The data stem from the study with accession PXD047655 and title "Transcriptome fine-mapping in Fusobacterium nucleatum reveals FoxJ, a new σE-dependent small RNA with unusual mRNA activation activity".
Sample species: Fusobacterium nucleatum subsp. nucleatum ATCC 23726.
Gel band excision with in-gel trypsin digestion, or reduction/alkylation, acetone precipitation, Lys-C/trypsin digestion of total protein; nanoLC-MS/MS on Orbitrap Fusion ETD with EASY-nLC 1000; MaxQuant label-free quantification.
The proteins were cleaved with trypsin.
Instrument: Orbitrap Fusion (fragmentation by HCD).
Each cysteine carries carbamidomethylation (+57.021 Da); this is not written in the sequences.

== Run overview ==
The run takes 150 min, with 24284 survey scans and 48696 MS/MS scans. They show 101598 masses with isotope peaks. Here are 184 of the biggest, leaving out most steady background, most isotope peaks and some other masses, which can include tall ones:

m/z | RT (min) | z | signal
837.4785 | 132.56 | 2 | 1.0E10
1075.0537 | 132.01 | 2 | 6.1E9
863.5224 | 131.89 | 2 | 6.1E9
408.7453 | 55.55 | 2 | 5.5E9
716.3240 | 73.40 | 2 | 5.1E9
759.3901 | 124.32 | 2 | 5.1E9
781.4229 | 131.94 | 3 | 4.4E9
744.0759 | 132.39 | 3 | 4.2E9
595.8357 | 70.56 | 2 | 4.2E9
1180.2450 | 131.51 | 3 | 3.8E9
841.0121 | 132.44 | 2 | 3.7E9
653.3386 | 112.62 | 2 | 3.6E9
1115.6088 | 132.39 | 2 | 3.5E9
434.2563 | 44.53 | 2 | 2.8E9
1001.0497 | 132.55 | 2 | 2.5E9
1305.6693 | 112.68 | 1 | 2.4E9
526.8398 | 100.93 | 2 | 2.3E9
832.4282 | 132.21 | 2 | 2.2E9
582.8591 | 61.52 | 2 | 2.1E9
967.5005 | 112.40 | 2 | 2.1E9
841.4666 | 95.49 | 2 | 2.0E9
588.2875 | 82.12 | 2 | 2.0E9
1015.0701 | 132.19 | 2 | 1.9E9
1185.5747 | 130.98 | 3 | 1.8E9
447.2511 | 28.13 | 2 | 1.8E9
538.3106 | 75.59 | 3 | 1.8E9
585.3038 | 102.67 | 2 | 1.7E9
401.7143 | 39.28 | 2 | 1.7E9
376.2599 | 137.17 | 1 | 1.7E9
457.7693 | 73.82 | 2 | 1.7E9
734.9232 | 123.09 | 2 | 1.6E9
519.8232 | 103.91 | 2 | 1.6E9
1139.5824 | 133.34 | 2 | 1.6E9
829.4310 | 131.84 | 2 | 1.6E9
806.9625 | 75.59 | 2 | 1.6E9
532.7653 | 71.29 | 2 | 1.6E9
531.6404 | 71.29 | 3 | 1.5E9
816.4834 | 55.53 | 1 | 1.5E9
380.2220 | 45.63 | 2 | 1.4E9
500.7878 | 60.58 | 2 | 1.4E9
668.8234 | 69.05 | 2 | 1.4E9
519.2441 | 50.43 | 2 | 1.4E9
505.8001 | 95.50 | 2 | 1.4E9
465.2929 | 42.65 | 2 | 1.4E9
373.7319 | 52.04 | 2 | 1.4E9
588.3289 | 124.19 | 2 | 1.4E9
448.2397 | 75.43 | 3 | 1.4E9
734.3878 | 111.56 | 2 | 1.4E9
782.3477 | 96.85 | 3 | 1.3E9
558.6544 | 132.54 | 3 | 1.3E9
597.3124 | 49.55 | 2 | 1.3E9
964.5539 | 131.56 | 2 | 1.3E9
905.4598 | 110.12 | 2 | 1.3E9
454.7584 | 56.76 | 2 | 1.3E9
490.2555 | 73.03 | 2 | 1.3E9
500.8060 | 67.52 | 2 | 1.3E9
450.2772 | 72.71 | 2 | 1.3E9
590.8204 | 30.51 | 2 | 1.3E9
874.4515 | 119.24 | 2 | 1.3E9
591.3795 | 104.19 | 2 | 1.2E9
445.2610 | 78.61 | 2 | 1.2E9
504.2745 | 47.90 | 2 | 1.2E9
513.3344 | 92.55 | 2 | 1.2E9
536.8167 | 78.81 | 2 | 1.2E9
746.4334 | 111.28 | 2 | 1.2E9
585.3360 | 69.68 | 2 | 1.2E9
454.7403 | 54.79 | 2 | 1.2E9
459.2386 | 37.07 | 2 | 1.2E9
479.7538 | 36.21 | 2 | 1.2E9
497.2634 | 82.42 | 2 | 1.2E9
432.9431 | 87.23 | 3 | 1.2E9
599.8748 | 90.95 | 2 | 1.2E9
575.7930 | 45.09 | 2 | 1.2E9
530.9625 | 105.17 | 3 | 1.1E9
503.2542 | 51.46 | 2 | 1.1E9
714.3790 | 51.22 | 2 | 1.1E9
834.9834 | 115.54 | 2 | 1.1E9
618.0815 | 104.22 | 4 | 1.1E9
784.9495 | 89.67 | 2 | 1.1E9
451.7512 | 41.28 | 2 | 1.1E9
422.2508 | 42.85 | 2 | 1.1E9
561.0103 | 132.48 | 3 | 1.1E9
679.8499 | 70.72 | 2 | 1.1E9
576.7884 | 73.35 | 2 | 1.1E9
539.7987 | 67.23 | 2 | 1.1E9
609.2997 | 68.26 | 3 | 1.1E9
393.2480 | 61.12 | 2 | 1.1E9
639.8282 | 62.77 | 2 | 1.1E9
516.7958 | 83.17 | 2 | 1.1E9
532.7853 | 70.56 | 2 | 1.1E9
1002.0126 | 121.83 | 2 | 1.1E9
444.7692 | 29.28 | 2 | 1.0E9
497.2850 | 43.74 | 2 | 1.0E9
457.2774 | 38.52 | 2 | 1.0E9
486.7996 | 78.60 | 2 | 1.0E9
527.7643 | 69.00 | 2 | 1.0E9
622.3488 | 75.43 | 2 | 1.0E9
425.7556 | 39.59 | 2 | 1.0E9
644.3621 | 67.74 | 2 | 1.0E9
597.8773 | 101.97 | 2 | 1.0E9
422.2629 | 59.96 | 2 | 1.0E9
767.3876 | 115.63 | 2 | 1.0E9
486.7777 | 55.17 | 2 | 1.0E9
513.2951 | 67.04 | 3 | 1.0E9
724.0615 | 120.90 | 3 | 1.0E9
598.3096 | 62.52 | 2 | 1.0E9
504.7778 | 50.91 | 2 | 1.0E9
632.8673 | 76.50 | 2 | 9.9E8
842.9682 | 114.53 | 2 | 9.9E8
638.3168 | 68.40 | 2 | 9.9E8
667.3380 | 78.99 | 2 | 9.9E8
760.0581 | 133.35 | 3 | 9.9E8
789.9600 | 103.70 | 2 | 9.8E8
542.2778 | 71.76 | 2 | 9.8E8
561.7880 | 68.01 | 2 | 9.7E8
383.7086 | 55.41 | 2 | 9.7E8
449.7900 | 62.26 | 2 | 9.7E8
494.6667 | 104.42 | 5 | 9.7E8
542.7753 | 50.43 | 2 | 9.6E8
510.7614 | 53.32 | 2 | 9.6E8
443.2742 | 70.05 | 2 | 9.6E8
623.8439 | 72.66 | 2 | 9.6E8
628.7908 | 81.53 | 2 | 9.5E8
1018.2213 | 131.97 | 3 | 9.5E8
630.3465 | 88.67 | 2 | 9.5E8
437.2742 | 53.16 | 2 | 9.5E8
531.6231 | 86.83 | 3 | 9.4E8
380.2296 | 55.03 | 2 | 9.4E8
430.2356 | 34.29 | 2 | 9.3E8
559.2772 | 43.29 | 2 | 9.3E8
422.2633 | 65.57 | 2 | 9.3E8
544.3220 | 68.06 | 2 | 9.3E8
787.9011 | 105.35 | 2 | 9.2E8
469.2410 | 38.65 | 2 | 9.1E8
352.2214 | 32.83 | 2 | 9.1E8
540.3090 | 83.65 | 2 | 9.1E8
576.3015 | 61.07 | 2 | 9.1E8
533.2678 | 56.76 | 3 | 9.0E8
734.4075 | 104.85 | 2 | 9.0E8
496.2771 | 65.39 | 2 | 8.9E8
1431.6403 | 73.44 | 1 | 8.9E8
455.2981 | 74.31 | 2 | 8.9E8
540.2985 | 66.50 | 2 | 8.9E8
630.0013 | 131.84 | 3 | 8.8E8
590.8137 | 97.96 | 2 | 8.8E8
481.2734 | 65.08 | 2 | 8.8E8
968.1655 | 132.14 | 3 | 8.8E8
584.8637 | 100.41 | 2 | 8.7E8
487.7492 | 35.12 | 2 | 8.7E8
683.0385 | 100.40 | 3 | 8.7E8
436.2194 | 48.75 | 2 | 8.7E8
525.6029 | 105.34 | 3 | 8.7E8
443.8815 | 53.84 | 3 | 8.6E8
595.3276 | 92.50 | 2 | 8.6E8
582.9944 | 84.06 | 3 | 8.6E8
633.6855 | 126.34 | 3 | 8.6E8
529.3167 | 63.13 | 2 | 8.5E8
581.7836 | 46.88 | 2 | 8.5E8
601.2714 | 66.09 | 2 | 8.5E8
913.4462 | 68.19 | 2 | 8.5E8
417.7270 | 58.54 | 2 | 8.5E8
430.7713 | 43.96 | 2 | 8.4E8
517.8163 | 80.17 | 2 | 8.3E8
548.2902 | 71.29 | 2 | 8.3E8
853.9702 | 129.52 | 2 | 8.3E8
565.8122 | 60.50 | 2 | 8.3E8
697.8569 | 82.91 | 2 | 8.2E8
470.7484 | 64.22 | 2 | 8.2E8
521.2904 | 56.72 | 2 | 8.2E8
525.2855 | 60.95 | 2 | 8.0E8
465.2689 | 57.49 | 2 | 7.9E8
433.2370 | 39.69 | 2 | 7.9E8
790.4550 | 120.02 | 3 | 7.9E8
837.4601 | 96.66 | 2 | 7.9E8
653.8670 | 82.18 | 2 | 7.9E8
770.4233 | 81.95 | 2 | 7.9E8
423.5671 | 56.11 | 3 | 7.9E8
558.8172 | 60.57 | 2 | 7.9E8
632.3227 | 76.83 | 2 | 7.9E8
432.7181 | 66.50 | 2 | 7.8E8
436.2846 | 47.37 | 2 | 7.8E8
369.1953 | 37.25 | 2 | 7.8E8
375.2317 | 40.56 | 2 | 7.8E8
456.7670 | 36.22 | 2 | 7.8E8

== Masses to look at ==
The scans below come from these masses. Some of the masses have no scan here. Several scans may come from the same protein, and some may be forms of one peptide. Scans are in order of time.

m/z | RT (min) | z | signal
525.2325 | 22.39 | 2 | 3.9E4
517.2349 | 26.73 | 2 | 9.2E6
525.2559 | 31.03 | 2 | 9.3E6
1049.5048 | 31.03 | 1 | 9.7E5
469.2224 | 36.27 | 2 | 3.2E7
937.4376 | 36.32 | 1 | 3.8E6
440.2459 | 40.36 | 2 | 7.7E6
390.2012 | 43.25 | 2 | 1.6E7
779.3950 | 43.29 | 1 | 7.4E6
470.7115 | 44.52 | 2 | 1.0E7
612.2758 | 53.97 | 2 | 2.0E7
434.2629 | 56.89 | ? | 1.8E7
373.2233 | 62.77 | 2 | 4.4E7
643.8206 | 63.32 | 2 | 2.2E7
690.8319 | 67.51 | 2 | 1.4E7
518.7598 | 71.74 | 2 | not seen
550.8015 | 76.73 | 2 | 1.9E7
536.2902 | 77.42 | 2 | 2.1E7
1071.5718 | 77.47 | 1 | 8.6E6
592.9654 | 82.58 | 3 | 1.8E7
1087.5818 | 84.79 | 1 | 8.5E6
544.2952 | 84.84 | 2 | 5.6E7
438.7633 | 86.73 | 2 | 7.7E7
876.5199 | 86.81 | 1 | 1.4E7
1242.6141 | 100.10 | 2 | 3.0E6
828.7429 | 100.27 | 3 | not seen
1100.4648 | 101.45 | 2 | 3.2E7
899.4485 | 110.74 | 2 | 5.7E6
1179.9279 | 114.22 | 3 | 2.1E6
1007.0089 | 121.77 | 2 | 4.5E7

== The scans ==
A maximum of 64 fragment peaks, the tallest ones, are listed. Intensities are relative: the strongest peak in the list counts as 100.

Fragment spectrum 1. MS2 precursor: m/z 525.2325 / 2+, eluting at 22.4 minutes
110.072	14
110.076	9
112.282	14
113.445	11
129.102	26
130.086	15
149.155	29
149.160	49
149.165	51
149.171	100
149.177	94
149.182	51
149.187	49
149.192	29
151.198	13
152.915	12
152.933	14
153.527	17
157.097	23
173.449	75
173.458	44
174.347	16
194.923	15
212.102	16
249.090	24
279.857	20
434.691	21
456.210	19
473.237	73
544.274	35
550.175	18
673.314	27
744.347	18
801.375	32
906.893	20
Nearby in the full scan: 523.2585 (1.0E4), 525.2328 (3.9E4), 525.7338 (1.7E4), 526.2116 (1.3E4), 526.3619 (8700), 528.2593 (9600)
Matched peaks:
- y4+, 473.237
- y5+, 544.274
- y8+, 801.375
- y6+, 673.314
- y1-H2O+, 129.102
- b2+, 249.090
- y4-NH3+, 456.210
- y7+, 744.347
- y1-NH3+, 130.086
Interpretation: M(ox)TGAEAPNDK, 99%

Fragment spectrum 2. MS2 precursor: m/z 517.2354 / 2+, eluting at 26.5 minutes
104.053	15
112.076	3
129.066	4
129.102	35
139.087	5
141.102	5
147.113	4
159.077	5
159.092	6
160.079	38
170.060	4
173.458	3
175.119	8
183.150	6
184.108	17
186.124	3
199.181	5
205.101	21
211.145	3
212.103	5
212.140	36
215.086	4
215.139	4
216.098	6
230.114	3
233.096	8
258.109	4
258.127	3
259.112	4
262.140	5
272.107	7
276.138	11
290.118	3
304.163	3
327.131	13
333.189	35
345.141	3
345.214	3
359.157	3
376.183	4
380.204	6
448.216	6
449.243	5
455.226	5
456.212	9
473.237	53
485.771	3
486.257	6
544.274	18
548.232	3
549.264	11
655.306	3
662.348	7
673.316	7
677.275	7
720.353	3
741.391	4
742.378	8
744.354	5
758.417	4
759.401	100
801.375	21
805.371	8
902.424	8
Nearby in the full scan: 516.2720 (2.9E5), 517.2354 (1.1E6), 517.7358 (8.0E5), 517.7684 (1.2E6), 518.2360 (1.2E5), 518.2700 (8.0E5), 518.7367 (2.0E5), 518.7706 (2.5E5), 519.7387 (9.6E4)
Compared with scan 1, this peptide measures about 15.99 Da lighter. Shared peaks include scan 1's y4+, y5+, y6+, y7+ and y8+. Moved by the same mass: scan 1's b2+ to 233.096.
Matched peaks:
- y4+, 473.237
- y1-H2O+, 129.102
- y8+, 801.375
- a2+, 205.101
- y5+, 544.274
- immonium M, 104.053
- int PND, 327.131
- y4-NH3+, 456.212
- y9+, 902.424
- b2+, 233.096
- y6+, 673.316
- b3-H2O+, 272.107
- int TGA-H2O, 212.103
- y7+, 744.354
- y2+, 262.140
- y4-H2O+, 455.226
- y1+, 147.113
- y3+, 376.183
- b2-H2O+, 215.086
- int GAE, 258.109
- y6-H2O+, 655.306
- b3+, 290.118
- int TGA, 230.114
- y3-NH3+, 359.157
Interpretation: MTGAEAPNDK, 99%

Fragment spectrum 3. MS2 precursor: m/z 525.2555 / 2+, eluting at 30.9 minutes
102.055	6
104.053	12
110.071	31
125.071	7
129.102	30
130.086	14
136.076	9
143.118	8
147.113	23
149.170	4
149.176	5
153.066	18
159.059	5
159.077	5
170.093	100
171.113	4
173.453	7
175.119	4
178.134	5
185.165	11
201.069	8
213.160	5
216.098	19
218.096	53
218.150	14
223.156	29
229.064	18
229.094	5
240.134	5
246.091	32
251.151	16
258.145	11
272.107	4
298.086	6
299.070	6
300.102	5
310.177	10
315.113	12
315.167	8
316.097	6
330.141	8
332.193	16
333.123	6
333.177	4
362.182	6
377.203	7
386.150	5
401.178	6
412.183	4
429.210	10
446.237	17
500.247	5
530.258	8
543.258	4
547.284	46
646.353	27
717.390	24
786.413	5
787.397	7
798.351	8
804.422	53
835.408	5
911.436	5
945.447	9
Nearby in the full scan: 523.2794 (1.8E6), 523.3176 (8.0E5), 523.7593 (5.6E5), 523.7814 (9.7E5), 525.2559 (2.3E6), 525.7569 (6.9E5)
Matched peaks:
- y8+, 804.422
- a2+, 218.096
- y5+, 547.284
- b2+, 246.091
- y1-H2O+, 129.102
- y6+, 646.353
- y7+, 717.390
- y1+, 147.113
- int TN, 216.098
- b2-NH3+, 229.064
- y4+, 446.237
- y3+, 332.193
- y2+, 218.150
- y1-NH3+, 130.086
- immonium M, 104.053
- b3-H2O+, 315.113
- int SAV, 258.145
- y4-NH3+, 429.210
- y5-NH3+, 530.258
- y3-NH3+, 315.167
- int AV-CO, 143.118
- int TNN, 330.141
- y8-NH3+, 787.397
- int TNNA, 401.178
- b3+, 333.123
- b3-NH3+, 316.097
- int NN, 229.094
- y8-H2O+, 786.413
- int SA, 159.077
- int SAV-H2O, 240.134
- b4-H2O+, 386.150
- int AV, 171.113
Interpretation: NMSAVTNNAK, 99%

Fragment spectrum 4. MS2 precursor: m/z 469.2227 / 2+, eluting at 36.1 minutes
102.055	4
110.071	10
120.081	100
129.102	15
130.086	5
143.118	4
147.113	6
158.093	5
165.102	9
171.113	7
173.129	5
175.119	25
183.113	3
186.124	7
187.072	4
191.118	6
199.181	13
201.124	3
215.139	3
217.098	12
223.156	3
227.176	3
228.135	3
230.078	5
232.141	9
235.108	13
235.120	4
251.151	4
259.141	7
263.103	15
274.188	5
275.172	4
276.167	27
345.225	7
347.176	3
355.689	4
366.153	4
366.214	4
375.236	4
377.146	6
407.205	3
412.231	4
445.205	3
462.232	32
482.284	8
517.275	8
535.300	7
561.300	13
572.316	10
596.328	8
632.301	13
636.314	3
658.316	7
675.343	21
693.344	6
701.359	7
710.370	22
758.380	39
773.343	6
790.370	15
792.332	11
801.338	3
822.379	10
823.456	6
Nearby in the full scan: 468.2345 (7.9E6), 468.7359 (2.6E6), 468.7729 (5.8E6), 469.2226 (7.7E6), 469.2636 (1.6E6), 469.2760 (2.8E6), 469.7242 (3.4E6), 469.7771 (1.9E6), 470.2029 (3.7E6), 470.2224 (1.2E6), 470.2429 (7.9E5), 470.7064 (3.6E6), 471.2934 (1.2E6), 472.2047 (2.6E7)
Matched peaks:
- immonium F, 120.081
- y4+, 462.232
- y2+, 276.167
- y1+, 175.119
- y6+, 675.343
- b2+, 263.103
- y7+, 790.370
- a2+, 235.108
- y5+, 561.300
- y2-NH3+, 259.141
- y6-NH3+, 658.316
- y7-NH3+, 773.343
- b3+, 377.146
- y1-NH3+, 158.093
- int DN, 230.078
- int GE, 187.072
- immonium E, 102.055
- y4-NH3+, 445.205
Interpretation: FDNVGETR, 99%
Likely also present: ILNNHIGR (2+), giving b2+ 227.176, y2+ 232.141, y3+ 345.225, y4+ 482.284, y5+ 596.328, y6+ 710.370, y7+ 823.456

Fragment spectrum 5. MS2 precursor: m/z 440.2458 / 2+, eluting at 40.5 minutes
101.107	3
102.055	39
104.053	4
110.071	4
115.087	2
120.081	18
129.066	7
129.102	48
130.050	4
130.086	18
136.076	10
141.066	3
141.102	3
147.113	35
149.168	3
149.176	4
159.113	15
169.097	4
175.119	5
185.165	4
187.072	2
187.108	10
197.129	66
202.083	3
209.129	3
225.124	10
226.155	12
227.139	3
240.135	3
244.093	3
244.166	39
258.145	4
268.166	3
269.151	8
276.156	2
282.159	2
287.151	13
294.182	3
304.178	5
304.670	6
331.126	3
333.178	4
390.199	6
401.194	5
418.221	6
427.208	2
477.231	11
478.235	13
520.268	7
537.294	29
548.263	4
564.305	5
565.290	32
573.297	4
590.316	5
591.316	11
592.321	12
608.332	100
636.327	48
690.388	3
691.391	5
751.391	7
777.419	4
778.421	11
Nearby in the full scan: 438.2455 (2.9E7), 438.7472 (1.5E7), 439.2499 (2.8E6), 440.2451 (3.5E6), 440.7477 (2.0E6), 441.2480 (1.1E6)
Matched peaks:
- a6+, 608.332
- b6+, 636.327
- y1-H2O+, 129.102
- y2+, 244.166
- y1+, 147.113
- b5+, 565.290
- a5+, 537.294
- y1-NH3+, 130.086
- immonium F, 120.081
- b2-NH3+, 287.151
- y2-H2O+, 226.155
- b4+, 418.221
- b4-NH3+, 401.194
- b2+, 304.178
- b5-NH3+, 548.263
- immonium K, 101.107
- y2-NH3+, 227.139
Interpretation: FRGGFAPK, 99%

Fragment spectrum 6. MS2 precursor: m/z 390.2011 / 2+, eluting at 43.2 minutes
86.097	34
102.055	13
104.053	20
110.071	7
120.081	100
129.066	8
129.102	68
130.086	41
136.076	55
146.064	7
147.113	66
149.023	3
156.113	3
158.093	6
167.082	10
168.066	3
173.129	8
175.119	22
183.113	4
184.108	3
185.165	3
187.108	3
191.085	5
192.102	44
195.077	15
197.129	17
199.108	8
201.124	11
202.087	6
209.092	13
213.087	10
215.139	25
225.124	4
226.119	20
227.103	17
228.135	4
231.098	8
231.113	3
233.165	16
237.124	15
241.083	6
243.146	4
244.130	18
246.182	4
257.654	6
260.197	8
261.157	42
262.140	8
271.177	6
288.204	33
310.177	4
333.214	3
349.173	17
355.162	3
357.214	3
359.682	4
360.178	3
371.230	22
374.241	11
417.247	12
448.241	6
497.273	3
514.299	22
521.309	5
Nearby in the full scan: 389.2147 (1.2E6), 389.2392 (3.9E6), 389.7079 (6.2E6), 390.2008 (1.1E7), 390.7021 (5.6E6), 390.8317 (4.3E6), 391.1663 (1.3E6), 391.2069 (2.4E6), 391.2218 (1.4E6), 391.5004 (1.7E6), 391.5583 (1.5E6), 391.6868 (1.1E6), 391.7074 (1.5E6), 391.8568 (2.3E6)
Matched peaks:
- y1-H2O+, 129.102
- y1+, 147.113
- y1-NH3+, 130.086
- immonium L/I, 86.097
- immonium M, 104.053
- y2-H2O+, 244.130
- y3+, 349.173
- y2+, 262.140
- y4+, 448.241
- a2+, 191.085
Interpretation: MSLVSDK, 95%

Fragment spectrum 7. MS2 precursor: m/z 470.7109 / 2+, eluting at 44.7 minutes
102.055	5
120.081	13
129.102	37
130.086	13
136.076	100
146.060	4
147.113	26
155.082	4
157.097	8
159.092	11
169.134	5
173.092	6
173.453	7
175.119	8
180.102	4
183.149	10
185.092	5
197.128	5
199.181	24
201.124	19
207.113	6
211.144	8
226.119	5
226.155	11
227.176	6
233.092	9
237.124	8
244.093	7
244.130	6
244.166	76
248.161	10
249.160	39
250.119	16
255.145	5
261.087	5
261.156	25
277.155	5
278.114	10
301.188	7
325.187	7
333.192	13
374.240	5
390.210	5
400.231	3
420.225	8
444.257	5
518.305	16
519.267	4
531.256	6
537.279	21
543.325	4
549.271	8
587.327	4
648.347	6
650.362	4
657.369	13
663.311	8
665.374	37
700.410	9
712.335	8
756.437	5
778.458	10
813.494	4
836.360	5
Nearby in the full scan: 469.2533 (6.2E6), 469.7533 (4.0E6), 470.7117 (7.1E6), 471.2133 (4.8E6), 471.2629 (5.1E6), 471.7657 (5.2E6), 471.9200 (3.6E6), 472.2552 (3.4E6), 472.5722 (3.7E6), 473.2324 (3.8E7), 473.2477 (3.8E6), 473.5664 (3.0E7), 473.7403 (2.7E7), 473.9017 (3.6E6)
Matched peaks:
- immonium Y, 136.076
- y1-H2O+, 129.102
- y1+, 147.113
- a2+, 250.119
- y2+, 333.192
- y1-NH3+, 130.086
- immonium W, 159.092
- b2+, 278.114
- y4+, 549.271
- y5+, 663.311
- y3+, 420.225
- y4-H2O+, 531.256
- b2-NH3+, 261.087
- immonium E, 102.055
Interpretation: NYNESWK, 99%

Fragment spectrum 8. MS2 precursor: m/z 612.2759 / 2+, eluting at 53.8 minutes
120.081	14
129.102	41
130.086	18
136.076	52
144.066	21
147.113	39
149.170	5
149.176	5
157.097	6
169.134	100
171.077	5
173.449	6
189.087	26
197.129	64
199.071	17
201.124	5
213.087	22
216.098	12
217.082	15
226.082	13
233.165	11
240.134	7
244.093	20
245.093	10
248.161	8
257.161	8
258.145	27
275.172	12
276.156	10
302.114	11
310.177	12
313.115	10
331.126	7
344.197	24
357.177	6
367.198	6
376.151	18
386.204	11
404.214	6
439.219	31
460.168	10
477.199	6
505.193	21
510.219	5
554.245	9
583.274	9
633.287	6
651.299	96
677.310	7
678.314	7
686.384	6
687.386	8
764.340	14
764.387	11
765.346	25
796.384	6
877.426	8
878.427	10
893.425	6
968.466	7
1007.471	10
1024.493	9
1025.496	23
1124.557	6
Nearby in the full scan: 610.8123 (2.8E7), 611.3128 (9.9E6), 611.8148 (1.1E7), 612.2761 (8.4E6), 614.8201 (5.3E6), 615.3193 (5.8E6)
Matched peaks:
- y5+, 651.299
- immonium Y, 136.076
- y1-H2O+, 129.102
- y1+, 147.113
- y3+, 439.219
- y2-H2O+, 258.145
- a2+, 189.087
- int PDYE, 505.193
- int PDY, 376.151
- y1-NH3+, 130.086
- b2-H2O+, 199.071
- b2+, 217.082
- y6+, 764.387
- y2+, 276.156
- b3-H2O+, 313.115
- y8+, 1007.471
- b4+, 460.168
- y4+, 554.245
- b3+, 331.126
- y5-H2O+, 633.287
- y7+, 893.425
- int NEL, 357.177
Interpretation: DTNELPDYEK, 99%

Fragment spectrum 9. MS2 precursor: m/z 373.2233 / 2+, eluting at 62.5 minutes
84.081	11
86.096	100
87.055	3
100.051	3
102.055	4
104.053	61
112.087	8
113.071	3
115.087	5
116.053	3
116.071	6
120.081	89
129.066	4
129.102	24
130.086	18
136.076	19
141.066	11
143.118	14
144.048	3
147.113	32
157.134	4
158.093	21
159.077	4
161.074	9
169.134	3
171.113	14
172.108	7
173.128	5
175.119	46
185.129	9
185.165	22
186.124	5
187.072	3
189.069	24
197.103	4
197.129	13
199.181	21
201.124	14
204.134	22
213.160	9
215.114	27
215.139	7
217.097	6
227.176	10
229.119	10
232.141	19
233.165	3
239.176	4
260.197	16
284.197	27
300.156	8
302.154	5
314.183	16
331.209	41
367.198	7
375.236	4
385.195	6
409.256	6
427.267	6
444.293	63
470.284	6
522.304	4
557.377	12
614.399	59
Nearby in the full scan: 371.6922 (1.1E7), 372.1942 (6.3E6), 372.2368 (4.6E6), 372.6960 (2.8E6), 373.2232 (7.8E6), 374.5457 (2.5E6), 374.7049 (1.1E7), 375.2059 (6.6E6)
Matched peaks:
- immonium L/I, 86.096
- y4+, 444.293
- immonium M, 104.053
- y6+, 614.399
- y1+, 175.119
- y3+, 331.209
- y2-NH3+, 215.114
- int GIL, 284.197
- b2+, 189.069
- int LV-CO, 185.165
- y1-NH3+, 158.093
- int IL-CO, 199.181
- y2+, 232.141
- y3-NH3+, 314.183
- int GI, 171.113
- int GI-CO, 143.118
- y5+, 557.377
- int IL, 227.176
- a2+, 161.074
- int LV, 213.160
- immonium R-NH3, 112.087
- y4-NH3+, 427.267
- b3+, 302.154
Interpretation: MGILVGR, 99%

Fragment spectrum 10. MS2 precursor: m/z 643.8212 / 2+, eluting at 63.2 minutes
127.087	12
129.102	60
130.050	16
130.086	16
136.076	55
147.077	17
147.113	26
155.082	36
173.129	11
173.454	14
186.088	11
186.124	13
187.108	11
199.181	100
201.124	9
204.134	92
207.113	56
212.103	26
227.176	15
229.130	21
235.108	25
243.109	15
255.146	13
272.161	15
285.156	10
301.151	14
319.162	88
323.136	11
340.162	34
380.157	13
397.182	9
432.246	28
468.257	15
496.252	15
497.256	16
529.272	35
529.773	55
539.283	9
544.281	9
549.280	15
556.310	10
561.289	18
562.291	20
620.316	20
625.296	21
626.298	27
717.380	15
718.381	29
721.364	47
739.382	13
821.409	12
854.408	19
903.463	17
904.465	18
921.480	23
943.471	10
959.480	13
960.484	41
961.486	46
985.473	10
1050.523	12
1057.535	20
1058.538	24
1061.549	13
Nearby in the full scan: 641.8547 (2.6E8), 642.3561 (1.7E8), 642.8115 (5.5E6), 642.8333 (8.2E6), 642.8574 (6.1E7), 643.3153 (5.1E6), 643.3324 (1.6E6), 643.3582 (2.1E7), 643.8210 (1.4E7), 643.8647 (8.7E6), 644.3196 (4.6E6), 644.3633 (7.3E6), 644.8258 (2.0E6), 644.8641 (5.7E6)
Matched peaks:
- a2+, 207.113
- immonium Y, 136.076
- y6+, 721.364
- b2+, 235.108
- y8+, 921.480
- y5+, 620.316
- y8-H2O+ iso1, 904.465
- y8-H2O+, 903.463
- y4+, 549.280
- y2-NH3+, 255.146
- y9+, 1050.523
Interpretation: AYESLTAYNPR as its M+2 isotope, 80%; other, 20%

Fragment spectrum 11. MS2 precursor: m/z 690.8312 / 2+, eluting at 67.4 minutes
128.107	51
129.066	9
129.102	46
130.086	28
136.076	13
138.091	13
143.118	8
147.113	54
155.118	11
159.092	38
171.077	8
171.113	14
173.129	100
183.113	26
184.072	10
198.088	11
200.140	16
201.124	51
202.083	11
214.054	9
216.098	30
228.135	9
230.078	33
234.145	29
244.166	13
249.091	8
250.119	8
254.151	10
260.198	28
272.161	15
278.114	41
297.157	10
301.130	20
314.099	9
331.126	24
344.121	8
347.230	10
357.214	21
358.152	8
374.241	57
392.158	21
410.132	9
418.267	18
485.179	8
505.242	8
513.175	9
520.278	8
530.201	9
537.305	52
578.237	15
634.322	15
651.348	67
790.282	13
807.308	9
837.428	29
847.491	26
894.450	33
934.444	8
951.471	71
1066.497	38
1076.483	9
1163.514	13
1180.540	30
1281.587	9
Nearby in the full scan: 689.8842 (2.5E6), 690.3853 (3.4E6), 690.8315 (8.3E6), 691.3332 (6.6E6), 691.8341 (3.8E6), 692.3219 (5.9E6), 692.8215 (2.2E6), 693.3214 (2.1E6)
Matched peaks:
- a2+, 173.129
- y8+, 951.471
- y5+, 651.348
- y3+, 374.241
- y1+, 147.113
- y4+, 537.305
- b2+, 201.124
- y1-H2O+, 129.102
- int NY, 278.114
- y9+, 1066.497
- immonium W, 159.092
- int ND, 230.078
- y7+, 894.450
- int TN, 216.098
- y10+, 1180.540
- y6+, 837.428
- y2+, 260.198
- y1-NH3+, 130.086
- b2-H2O+, 183.113
- int TND, 331.126
- int NYN, 392.158
- y3-NH3+, 357.214
- int WN, 301.130
- int NI-CO, 200.140
- y5-NH3+, 634.322
- int WNYN, 578.237
- y10-NH3+, 1163.514
- immonium Y, 136.076
- int ND-CO, 202.083
- int TN-H2O, 198.088
- b3-H2O+, 297.157
- y11+, 1281.587
- int NI, 228.135
- int NY-CO, 250.119
- int GWN, 358.152
- y8-NH3+, 934.444
- y4-NH3+, 520.278
- int NDGG, 344.121
- int NYNI, 505.242
Interpretation: VTNDGGWNYNIK, 99%

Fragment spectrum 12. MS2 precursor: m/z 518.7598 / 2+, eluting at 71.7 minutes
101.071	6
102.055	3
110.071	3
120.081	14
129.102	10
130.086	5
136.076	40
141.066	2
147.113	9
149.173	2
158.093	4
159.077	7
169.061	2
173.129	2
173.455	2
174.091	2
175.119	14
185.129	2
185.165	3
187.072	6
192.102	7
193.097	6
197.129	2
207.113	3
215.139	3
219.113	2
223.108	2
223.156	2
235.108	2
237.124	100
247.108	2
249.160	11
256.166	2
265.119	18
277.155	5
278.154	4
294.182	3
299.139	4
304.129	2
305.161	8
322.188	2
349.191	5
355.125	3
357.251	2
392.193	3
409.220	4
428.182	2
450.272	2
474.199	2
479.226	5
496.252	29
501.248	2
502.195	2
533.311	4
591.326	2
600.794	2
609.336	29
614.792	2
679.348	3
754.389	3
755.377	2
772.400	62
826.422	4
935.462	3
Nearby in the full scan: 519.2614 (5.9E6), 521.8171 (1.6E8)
Matched peaks:
- a2+, 237.124
- y6+, 772.400
- immonium Y, 136.076
- y4+, 496.252
- y5+, 609.336
- b2+, 265.119
- immonium F, 120.081
- y1+, 175.119
- int YI-CO, 249.160
- y2-NH3+, 305.161
- y4-NH3+, 479.226
- int YI, 277.155
- y3+, 409.220
- y1-NH3+, 158.093
- y6-H2O+, 754.389
- y3-NH3+, 392.193
- y7+, 935.462
- int SF-CO, 207.113
- y6-NH3+, 755.377
- y2+, 322.188
- b3+, 428.182
- y5-H2O+, 591.326
- int SF, 235.108
- b2-H2O+, 247.108
Interpretation: TYYISSFR, 99%

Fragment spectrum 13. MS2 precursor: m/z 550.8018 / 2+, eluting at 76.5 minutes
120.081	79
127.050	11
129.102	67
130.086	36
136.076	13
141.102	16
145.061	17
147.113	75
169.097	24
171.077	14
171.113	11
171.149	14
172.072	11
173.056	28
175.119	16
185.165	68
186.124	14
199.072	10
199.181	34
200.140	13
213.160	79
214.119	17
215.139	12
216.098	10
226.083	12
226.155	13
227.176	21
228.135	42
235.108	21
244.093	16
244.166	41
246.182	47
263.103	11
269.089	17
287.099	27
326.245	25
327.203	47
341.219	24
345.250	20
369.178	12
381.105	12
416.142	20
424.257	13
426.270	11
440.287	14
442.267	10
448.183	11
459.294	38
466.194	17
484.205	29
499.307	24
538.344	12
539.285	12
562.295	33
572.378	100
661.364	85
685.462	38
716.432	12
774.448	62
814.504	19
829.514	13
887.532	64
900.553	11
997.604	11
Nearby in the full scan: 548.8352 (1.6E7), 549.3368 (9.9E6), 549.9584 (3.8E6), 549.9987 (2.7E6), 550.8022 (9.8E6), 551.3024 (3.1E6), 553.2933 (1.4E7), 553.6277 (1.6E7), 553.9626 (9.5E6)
Matched peaks:
- y5+, 572.378
- y1+, 147.113
- y1-H2O+, 129.102
- y2+, 246.182
- int LNV, 327.203
- y6+, 685.462
- y4+, 459.294
- y1-NH3+, 130.086
- b2+, 173.056
- b3+, 287.099
- int ILN, 341.219
- b4+, 416.142
- y3+, 345.250
- y7+, 814.504
- a2+, 145.061
- b3-H2O+, 269.089
- int ILNV, 440.287
- int LNVV, 426.270
- y4-NH3+, 442.267
Interpretation: DGNEILNVVK, 99%
Likely also present: ESDFATPAIQEIAKK (3+), giving y6+ 716.432, y7+ 829.514, y8+ 900.553, y9+ 997.604

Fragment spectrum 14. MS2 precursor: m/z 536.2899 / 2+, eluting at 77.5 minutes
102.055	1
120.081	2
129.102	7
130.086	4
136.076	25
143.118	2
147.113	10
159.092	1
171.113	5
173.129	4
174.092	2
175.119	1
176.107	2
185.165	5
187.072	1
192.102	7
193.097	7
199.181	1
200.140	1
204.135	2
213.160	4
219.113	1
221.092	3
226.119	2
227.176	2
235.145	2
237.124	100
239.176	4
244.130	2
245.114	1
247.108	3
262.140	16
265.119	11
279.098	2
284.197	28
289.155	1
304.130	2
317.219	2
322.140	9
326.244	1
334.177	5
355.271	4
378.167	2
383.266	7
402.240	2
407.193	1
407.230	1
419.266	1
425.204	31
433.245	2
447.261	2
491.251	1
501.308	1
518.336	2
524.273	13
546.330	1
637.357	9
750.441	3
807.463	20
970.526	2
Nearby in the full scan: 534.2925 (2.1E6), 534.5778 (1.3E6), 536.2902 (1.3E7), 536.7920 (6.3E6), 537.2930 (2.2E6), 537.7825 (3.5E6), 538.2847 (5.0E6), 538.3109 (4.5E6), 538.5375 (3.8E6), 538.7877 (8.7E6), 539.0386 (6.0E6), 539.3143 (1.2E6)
Matched peaks:
- a2+, 237.124
- y3+, 425.204
- int GLL, 284.197
- immonium Y, 136.076
- y7+, 807.463
- y2+, 262.140
- y4+, 524.273
- b2+, 265.119
- y1+, 147.113
- y5+, 637.357
- b3+, 322.140
- int YG-CO, 193.097
- int GLLV, 383.266
- y1-H2O+, 129.102
- int GL, 171.113
- int YGL, 334.177
- int LV-CO, 185.165
- y1-NH3+, 130.086
- int LV, 213.160
- b2-H2O+, 247.108
- y6+, 750.441
- int YG, 221.092
- int GL-CO, 143.118
- b3-H2O+, 304.130
- y2-H2O+, 244.130
- int LL, 227.176
- int YGLL, 447.261
- int VYD, 378.167
- int YD, 279.098
- y8+, 970.526
- y3-H2O+, 407.193
- int LL-CO, 199.181
- int LVYD, 491.251
- int LLV, 326.244
- y2-NH3+, 245.114
Interpretation: TYGLLVYDK, 99%

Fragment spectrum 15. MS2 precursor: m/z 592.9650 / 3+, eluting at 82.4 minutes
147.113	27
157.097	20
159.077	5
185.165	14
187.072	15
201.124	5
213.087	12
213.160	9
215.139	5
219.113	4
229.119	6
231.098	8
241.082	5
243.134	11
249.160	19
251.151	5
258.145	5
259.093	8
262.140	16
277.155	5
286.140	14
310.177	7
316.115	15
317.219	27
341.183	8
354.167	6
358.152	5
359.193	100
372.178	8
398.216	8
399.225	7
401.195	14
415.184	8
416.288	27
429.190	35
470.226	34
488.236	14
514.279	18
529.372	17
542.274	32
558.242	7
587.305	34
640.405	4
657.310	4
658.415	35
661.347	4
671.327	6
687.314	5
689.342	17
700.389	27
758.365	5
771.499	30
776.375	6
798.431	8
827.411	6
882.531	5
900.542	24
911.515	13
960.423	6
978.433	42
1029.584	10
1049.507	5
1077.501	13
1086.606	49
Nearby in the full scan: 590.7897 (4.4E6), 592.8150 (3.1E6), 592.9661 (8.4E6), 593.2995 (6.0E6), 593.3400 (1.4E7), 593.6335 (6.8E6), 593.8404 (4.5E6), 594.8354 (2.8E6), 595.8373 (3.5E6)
Matched peaks:
- y3+, 359.193
- b9+, 978.433
- b4+, 429.190
- y5+, 587.305
- y4-H2O+, 470.226
- b5+, 542.274
- y6+, 700.389
- y1+, 147.113
- a5+, 514.279
- b6+, 689.342
- y2+, 262.140
- y4+, 488.236
- a4+, 401.195
- int VI-CO, 185.165
- b10+, 1077.501
- int PD, 213.087
- int VI, 213.160
- y3-H2O+, 341.183
- b7+, 776.375
- b9-H2O+, 960.423
- int VE, 229.119
- b6-H2O+, 671.327
- int VE-CO, 201.124
- int HI, 251.151
- a10+, 1049.507
- int GYH, 358.152
- a6+, 661.347
Interpretation: AGYHIFSSDVIVEPDK, 35%; AGYHIFSSDVLVEPDK, 30%; AGYHLFSSDVLVEPDK, 30%

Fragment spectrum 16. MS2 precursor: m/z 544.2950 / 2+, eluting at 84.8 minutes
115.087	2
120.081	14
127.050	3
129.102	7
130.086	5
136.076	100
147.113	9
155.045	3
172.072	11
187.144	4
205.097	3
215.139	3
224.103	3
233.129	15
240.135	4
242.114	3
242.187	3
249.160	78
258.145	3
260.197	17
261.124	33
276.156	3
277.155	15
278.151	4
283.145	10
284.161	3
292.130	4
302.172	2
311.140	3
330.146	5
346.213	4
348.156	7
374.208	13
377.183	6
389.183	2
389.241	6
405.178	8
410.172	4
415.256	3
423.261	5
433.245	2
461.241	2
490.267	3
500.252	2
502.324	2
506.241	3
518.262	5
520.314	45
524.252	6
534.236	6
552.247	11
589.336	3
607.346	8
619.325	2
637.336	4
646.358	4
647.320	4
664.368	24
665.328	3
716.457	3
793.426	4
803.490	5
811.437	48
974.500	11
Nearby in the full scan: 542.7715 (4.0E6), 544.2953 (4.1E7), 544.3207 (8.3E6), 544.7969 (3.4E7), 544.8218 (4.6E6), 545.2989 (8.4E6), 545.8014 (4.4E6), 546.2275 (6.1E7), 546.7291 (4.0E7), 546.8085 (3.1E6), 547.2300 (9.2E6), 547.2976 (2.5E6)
Matched peaks:
- immonium Y, 136.076
- a2+, 249.160
- y7+, 811.437
- y4+, 520.314
- int PY, 261.124
- y6+, 664.368
- y2+, 260.197
- b2+, 277.155
- int PY-CO, 233.129
- immonium F, 120.081
- int PYI, 374.208
- y8+, 974.500
- int YF-CO, 283.145
- y1+, 147.113
- int GSPY, 405.178
- y5+, 607.346
- y1-H2O+, 129.102
- int SPY, 348.156
- y3+, 423.261
- int SPY-H2O, 330.146
- y1-NH3+, 130.086
- a6+, 637.336
- int FGS, 292.130
- y7-H2O+, 793.426
- b6-H2O+, 647.320
- y6-H2O+, 646.358
- int GSP-H2O, 224.103
- b6+, 665.328
- int YF, 311.140
- int FG, 205.097
- y5-H2O+, 589.336
- y2-H2O+, 242.187
- int GSP, 242.114
- int FGSP, 389.183
- int SPYI, 461.241
Interpretation: IYFGSPYIK, 99%
Likely also present: GNLSTLILEK (2+), giving b2+ 172.072, y2+ 276.156, y3+ 389.241, y4+ 502.324, y6+ 716.457, y7+ 803.490

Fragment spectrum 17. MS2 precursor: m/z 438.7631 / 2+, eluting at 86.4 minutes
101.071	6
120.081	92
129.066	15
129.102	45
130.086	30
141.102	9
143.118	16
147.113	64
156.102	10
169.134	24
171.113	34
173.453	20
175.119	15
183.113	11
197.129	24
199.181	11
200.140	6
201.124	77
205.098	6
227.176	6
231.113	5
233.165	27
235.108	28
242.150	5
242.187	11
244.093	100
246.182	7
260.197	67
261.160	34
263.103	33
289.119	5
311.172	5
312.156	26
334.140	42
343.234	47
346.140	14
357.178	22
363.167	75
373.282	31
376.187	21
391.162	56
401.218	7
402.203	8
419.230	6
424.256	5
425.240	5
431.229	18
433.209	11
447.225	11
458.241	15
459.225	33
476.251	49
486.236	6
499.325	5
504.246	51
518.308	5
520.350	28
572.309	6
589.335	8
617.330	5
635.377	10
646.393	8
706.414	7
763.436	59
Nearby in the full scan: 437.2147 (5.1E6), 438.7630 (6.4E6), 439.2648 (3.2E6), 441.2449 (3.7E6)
Matched peaks:
- int GAD, 244.093
- immonium F, 120.081
- y2+, 260.197
- y1+, 147.113
- y7+, 763.436
- int GADF, 391.162
- b5+, 504.246
- a5+, 476.251
- y1-H2O+, 129.102
- int ADF, 334.140
- b2+, 171.113
- y3+, 373.282
- y1-NH3+, 130.086
- y4+, 520.350
- b4+, 357.178
- int DFL, 376.187
- a2+, 143.118
- y2-H2O+, 242.187
- int ADFL, 447.225
- y5+, 635.377
- a6+, 589.335
- y6+, 706.414
- b5-H2O+, 486.236
- b3+, 242.150
- b6+, 617.330
Interpretation: IGADFLLK, 99%

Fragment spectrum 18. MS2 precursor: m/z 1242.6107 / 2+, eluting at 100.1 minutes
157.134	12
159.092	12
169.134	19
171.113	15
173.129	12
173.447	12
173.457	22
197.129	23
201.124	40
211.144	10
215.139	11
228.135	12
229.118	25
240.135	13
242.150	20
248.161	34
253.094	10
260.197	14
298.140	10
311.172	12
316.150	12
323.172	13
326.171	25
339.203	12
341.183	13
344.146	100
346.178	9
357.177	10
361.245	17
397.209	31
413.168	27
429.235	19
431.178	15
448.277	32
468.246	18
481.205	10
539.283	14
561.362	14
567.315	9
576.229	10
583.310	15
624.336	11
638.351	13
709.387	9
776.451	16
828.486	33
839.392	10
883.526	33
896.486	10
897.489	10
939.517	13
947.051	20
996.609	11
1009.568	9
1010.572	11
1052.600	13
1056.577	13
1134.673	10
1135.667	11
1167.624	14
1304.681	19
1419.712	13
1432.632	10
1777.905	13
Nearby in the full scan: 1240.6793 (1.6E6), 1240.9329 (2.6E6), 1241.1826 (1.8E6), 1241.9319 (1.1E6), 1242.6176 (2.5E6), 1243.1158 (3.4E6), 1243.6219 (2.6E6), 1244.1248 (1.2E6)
Matched peaks:
- b3+, 344.146
- a2+, 201.124
- y2+, 248.161
- y4+, 448.277
- b2+, 229.118
- y11+, 1304.681
- y3+, 361.245
- y7+, 776.451
- int DDIS, 431.178
- y5+, 561.362
- y10+, 1167.624
- y12+, 1419.712
- y8+, 939.517
- y9+, 1052.600
- y16+, 1777.905
- a3+, 316.150
- b13+, 1432.632
- int IDHD, 481.205
Interpretation: IDDISYGSTIDHDLYTNLSLTK, 98%

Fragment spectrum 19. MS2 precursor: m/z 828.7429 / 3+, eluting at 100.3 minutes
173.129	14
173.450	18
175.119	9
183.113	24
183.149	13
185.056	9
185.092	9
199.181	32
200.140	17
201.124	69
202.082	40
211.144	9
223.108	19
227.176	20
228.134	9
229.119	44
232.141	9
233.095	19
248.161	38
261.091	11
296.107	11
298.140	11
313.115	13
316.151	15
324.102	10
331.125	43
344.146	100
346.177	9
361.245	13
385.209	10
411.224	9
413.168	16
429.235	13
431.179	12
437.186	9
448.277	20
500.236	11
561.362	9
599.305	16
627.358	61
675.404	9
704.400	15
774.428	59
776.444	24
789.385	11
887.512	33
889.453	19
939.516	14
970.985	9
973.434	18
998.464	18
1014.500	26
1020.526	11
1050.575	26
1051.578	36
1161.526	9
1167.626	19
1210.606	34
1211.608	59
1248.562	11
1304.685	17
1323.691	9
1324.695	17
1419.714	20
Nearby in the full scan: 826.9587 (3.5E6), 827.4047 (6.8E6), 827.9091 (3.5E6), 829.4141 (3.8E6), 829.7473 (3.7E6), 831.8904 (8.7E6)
The same neutral mass as scan 18, at another charge and at about the same time. Recurring here: scan 18's y2+, y3+, y4+, y5+, y8+, y10+, y11+ and y12+.
Matched peaks:
- b3+, 344.146
- a2+, 201.124
- b2+, 229.119
- y2+, 248.161
- y18++, 1014.500
- y4+, 448.277
- y12+, 1419.714
- y10+, 1167.626
- y16++, 889.453
- y11+, 1304.685
- a3+, 316.151
- y8+, 939.516
- y3+, 361.245
- int DDIS, 431.179
- y5+, 561.362
- y6+, 675.404
- y17++, 970.985
Interpretation: IDDISYGSTIDHDLYTNLSLTK, 99%
Likely also present: NSEICYIFPANIGR (2+), giving y1+ 175.119, b2+ 202.082, y2+ 232.141, b3+ 331.125, y6+ 627.358, y7+ 774.428, y8+ 887.512, y9+ 1050.575, y10+ 1210.606, y11+ 1323.691

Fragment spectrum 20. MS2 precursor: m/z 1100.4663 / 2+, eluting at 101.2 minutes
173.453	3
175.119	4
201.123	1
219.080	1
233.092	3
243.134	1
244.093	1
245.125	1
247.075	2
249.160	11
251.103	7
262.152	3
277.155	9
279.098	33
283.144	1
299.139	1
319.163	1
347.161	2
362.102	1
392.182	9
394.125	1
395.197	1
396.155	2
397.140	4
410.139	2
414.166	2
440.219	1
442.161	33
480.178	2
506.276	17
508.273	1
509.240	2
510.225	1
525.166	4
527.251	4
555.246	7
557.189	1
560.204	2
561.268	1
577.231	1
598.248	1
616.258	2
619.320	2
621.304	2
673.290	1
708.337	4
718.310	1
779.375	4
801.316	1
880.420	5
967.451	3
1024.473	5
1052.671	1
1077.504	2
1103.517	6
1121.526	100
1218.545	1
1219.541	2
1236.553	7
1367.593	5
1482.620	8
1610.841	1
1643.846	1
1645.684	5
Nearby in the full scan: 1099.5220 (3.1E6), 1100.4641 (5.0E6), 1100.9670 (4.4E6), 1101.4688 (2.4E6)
Matched peaks:
- y11+, 1121.526
- b2+, 279.098
- b3+, 442.161
- y4+, 506.276
- int YL-CO, 249.160
- int DYL, 392.182
- int YL, 277.155
- y14+, 1482.620
- y12+, 1236.553
- a2+, 251.103
- b4+, 555.246
- y11-H2O+, 1103.517
- y15+, 1645.684
- y13+, 1367.593
- y8+, 880.420
- y10+, 1024.473
- y1+, 175.119
- y7+, 779.375
- a4+, 527.251
- int YDMD, 525.166
- y6+, 708.337
- y2+, 262.152
- y9+, 967.451
- a3+, 414.166
- int YDM, 410.139
- y5+, 621.304
- int DM, 247.075
- y12-H2O+ iso1, 1219.541
- y11++, 561.268
- int DMD, 362.102
- y12-H2O+, 1218.545
- y2-NH3+, 245.125
- int MS, 219.080
- int YLY, 440.219
- b5+, 718.310
Interpretation: YDYLYDMDPGSTASDLMSR, 99%

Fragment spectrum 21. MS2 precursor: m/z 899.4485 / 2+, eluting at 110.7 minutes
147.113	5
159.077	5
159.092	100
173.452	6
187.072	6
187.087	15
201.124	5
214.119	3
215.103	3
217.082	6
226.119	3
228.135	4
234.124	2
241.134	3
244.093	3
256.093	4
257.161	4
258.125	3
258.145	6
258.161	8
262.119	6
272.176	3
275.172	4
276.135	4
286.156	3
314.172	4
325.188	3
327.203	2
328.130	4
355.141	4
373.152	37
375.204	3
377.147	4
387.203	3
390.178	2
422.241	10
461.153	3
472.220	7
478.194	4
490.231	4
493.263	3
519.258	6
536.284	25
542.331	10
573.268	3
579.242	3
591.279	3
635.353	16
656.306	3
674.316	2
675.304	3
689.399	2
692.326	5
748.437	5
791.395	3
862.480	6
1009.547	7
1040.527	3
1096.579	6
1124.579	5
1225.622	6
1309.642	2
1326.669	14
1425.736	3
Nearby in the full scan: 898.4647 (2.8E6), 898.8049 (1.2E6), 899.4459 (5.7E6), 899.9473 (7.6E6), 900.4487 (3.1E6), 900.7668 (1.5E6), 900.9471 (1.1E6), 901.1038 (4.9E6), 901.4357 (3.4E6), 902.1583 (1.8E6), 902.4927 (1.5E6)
Matched peaks:
- immonium W, 159.092
- b3+, 373.152
- y4+, 536.284
- y5+, 635.353
- y11+, 1326.669
- y3+, 422.241
- int WV-CO, 258.161
- b4+, 472.220
- y8+, 1009.547
- int TD, 217.082
- y2-NH3+, 258.145
- b2+, 187.072
- y7+, 862.480
- int FN, 262.119
- y4-NH3+, 519.258
- y10+, 1225.622
- y6+, 748.437
- y9+, 1124.579
- a2+, 159.077
- y1+, 147.113
- int VT, 201.124
- y2+, 275.172
- b3-H2O+, 355.141
- int DFN, 377.147
- int DFNI, 490.231
- int TDFN, 478.194
- y2-H2O+, 257.161
- int FQ, 276.135
- int NI, 228.135
- int VN, 214.119
- int AW, 258.125
- y12+, 1425.736
- int FNI, 375.204
- b6-H2O+, 656.306
- int WVT, 387.203
- int WV, 286.156
- b5+, 573.268
- int NFQ, 390.178
- int FN-CO, 234.124
- int NIV, 327.203
- b6+, 674.316
- y11-NH3+, 1309.642
Interpretation: DAWVTTDFNIVNFQK, 99%

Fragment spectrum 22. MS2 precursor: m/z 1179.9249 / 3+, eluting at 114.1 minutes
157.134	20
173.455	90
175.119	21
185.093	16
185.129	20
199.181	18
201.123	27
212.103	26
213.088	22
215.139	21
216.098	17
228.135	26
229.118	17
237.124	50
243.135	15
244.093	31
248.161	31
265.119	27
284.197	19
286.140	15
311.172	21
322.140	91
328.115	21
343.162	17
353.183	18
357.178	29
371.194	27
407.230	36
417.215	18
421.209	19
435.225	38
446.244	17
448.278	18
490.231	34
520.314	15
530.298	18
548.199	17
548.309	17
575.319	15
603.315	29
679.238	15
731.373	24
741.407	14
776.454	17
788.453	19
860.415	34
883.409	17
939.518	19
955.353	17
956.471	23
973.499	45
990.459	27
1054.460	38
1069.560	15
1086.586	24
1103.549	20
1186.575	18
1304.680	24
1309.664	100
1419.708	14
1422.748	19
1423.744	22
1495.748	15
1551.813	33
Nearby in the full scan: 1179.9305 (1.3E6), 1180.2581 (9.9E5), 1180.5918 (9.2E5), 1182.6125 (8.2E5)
Matched peaks: none
Interpretation: unassigned

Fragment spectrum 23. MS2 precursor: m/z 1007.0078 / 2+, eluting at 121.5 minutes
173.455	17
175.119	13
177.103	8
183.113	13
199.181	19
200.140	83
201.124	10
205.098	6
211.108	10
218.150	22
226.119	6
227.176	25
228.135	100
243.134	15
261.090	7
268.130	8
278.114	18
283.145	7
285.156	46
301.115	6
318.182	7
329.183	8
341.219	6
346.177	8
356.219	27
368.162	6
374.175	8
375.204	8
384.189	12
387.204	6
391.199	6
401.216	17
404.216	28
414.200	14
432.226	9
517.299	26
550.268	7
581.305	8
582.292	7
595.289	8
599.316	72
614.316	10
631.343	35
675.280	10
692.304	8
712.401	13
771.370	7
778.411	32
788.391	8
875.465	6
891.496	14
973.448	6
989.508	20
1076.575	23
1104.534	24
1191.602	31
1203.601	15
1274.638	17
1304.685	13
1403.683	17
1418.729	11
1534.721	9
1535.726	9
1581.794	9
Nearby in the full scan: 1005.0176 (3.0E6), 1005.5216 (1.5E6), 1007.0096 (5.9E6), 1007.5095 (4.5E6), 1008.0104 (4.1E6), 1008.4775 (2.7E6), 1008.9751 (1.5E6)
Matched peaks:
- b2+, 228.135
- a2+, 200.140
- b3+, 285.156
- y6+, 631.343
- y7+, 778.411
- y11+, 1191.602
- y4+, 404.216
- y5+, 517.299
- y10+, 1076.575
- y2+, 218.150
- int YN, 278.114
- int NLDA, 414.200
- y8+, 891.496
- y12+, 1304.685
- y13+, 1418.729
- y2-NH3+, 201.124
- b2-NH3+, 211.108
- y6-NH3+, 614.316
- b4+, 432.226
- y14+, 1581.794
- int GF-CO, 177.103
- b5+, 595.289
- b3-NH3+, 268.130
- int NLF, 375.204
- b6-NH3+, 692.304
- y3-H2O+, 329.183
- int IGF, 318.182
- int GFY, 368.162
- int YNL, 391.199
- int DAN, 301.115
- int GF, 205.098
Interpretation: NIGFYNLDANLFNLGEAK, 99%

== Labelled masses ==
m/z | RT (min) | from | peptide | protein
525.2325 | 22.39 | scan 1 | M(ox)TGAEAPNDK | Organic solvent tolerance protein OstA (D5RAL8)
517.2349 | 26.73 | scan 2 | MTGAEAPNDK | Organic solvent tolerance protein OstA (D5RAL8)
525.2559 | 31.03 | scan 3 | NMSAVTNNAK | Lipoprotein (D5RDR3)
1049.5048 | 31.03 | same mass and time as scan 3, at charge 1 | NMSAVTNNAK | Lipoprotein (D5RDR3)
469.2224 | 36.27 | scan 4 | FDNVGETR | Organic solvent tolerance protein OstA (D5RAL8)
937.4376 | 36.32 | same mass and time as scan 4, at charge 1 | FDNVGETR | Organic solvent tolerance protein OstA (D5RAL8)
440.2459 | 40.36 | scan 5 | FRGGFAPK | Organic solvent tolerance protein OstA (D5RAL8)
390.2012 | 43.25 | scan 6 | MSLVSDK | Organic solvent tolerance protein OstA (D5RAL8)
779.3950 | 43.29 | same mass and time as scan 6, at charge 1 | MSLVSDK | Organic solvent tolerance protein OstA (D5RAL8)
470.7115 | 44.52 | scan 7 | NYNESWK | Lipoprotein (D5RDR3)
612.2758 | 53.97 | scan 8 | DTNELPDYEK | Organic solvent tolerance protein OstA (D5RAL8)
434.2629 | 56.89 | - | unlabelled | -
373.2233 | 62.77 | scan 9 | MGILVGR | Organic solvent tolerance protein OstA (D5RAL8)
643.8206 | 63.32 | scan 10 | AYESLTAYNPR as its M+2 isotope (uncertain) | Lipoprotein (D5RDR3), if the peptide is right
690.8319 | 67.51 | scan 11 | VTNDGGWNYNIK | Uncharacterized protein (D5RCM7)
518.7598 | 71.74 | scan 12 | TYYISSFR | Lipoprotein (D5RDR3)
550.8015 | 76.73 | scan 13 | DGNEILNVVK | Lipoprotein (D5RDR3)
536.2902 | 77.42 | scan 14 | TYGLLVYDK | Organic solvent tolerance protein OstA (D5RAL8)
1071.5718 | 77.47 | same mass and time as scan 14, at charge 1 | TYGLLVYDK | Organic solvent tolerance protein OstA (D5RAL8)
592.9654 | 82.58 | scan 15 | AGYHIFSSDVIVEPDK (I or L uncertain) | Organic solvent tolerance protein OstA (D5RAL8)
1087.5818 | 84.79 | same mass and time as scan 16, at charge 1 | IYFGSPYIK | Organic solvent tolerance protein OstA (D5RAL8)
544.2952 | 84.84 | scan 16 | IYFGSPYIK | Organic solvent tolerance protein OstA (D5RAL8)
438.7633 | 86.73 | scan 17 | IGADFLLK | Organic solvent tolerance protein OstA (D5RAL8)
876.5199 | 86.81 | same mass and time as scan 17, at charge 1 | IGADFLLK | Organic solvent tolerance protein OstA (D5RAL8)
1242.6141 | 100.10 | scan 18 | IDDISYGSTIDHDLYTNLSLTK | Organic solvent tolerance protein OstA (D5RAL8)
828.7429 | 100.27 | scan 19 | IDDISYGSTIDHDLYTNLSLTK | Organic solvent tolerance protein OstA (D5RAL8)
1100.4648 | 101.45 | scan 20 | YDYLYDMDPGSTASDLMSR | Organic solvent tolerance protein OstA (D5RAL8)
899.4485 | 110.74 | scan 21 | DAWVTTDFNIVNFQK | Organic solvent tolerance protein OstA (D5RAL8)
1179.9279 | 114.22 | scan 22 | unlabelled | -
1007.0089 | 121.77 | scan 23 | NIGFYNLDANLFNLGEAK | Organic solvent tolerance protein OstA (D5RAL8)

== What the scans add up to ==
- Scans 1, 2, 4, 5, 6, 8, 9, 14, 15, 16, 17, 18, 19, 20, 21 and 23: 14 peptides of Organic solvent tolerance protein OstA (HMPREF0397_0253, D5RAL8). These scans cover residues 117-135, 145-159, 164-179, 242-249, 254-260, 267-274, 292-301, 362-379, 387-393, 395-425, 436-454 and 458-465 of its 1168 residues.
- Scans 3, 7, 12 and 13: 4 peptides of Lipoprotein (HMPREF0397_1348, D5RDR3). These scans cover residues 51-60, 188-197 and 236-250 of its 295 residues. Scan 10 may belong here too.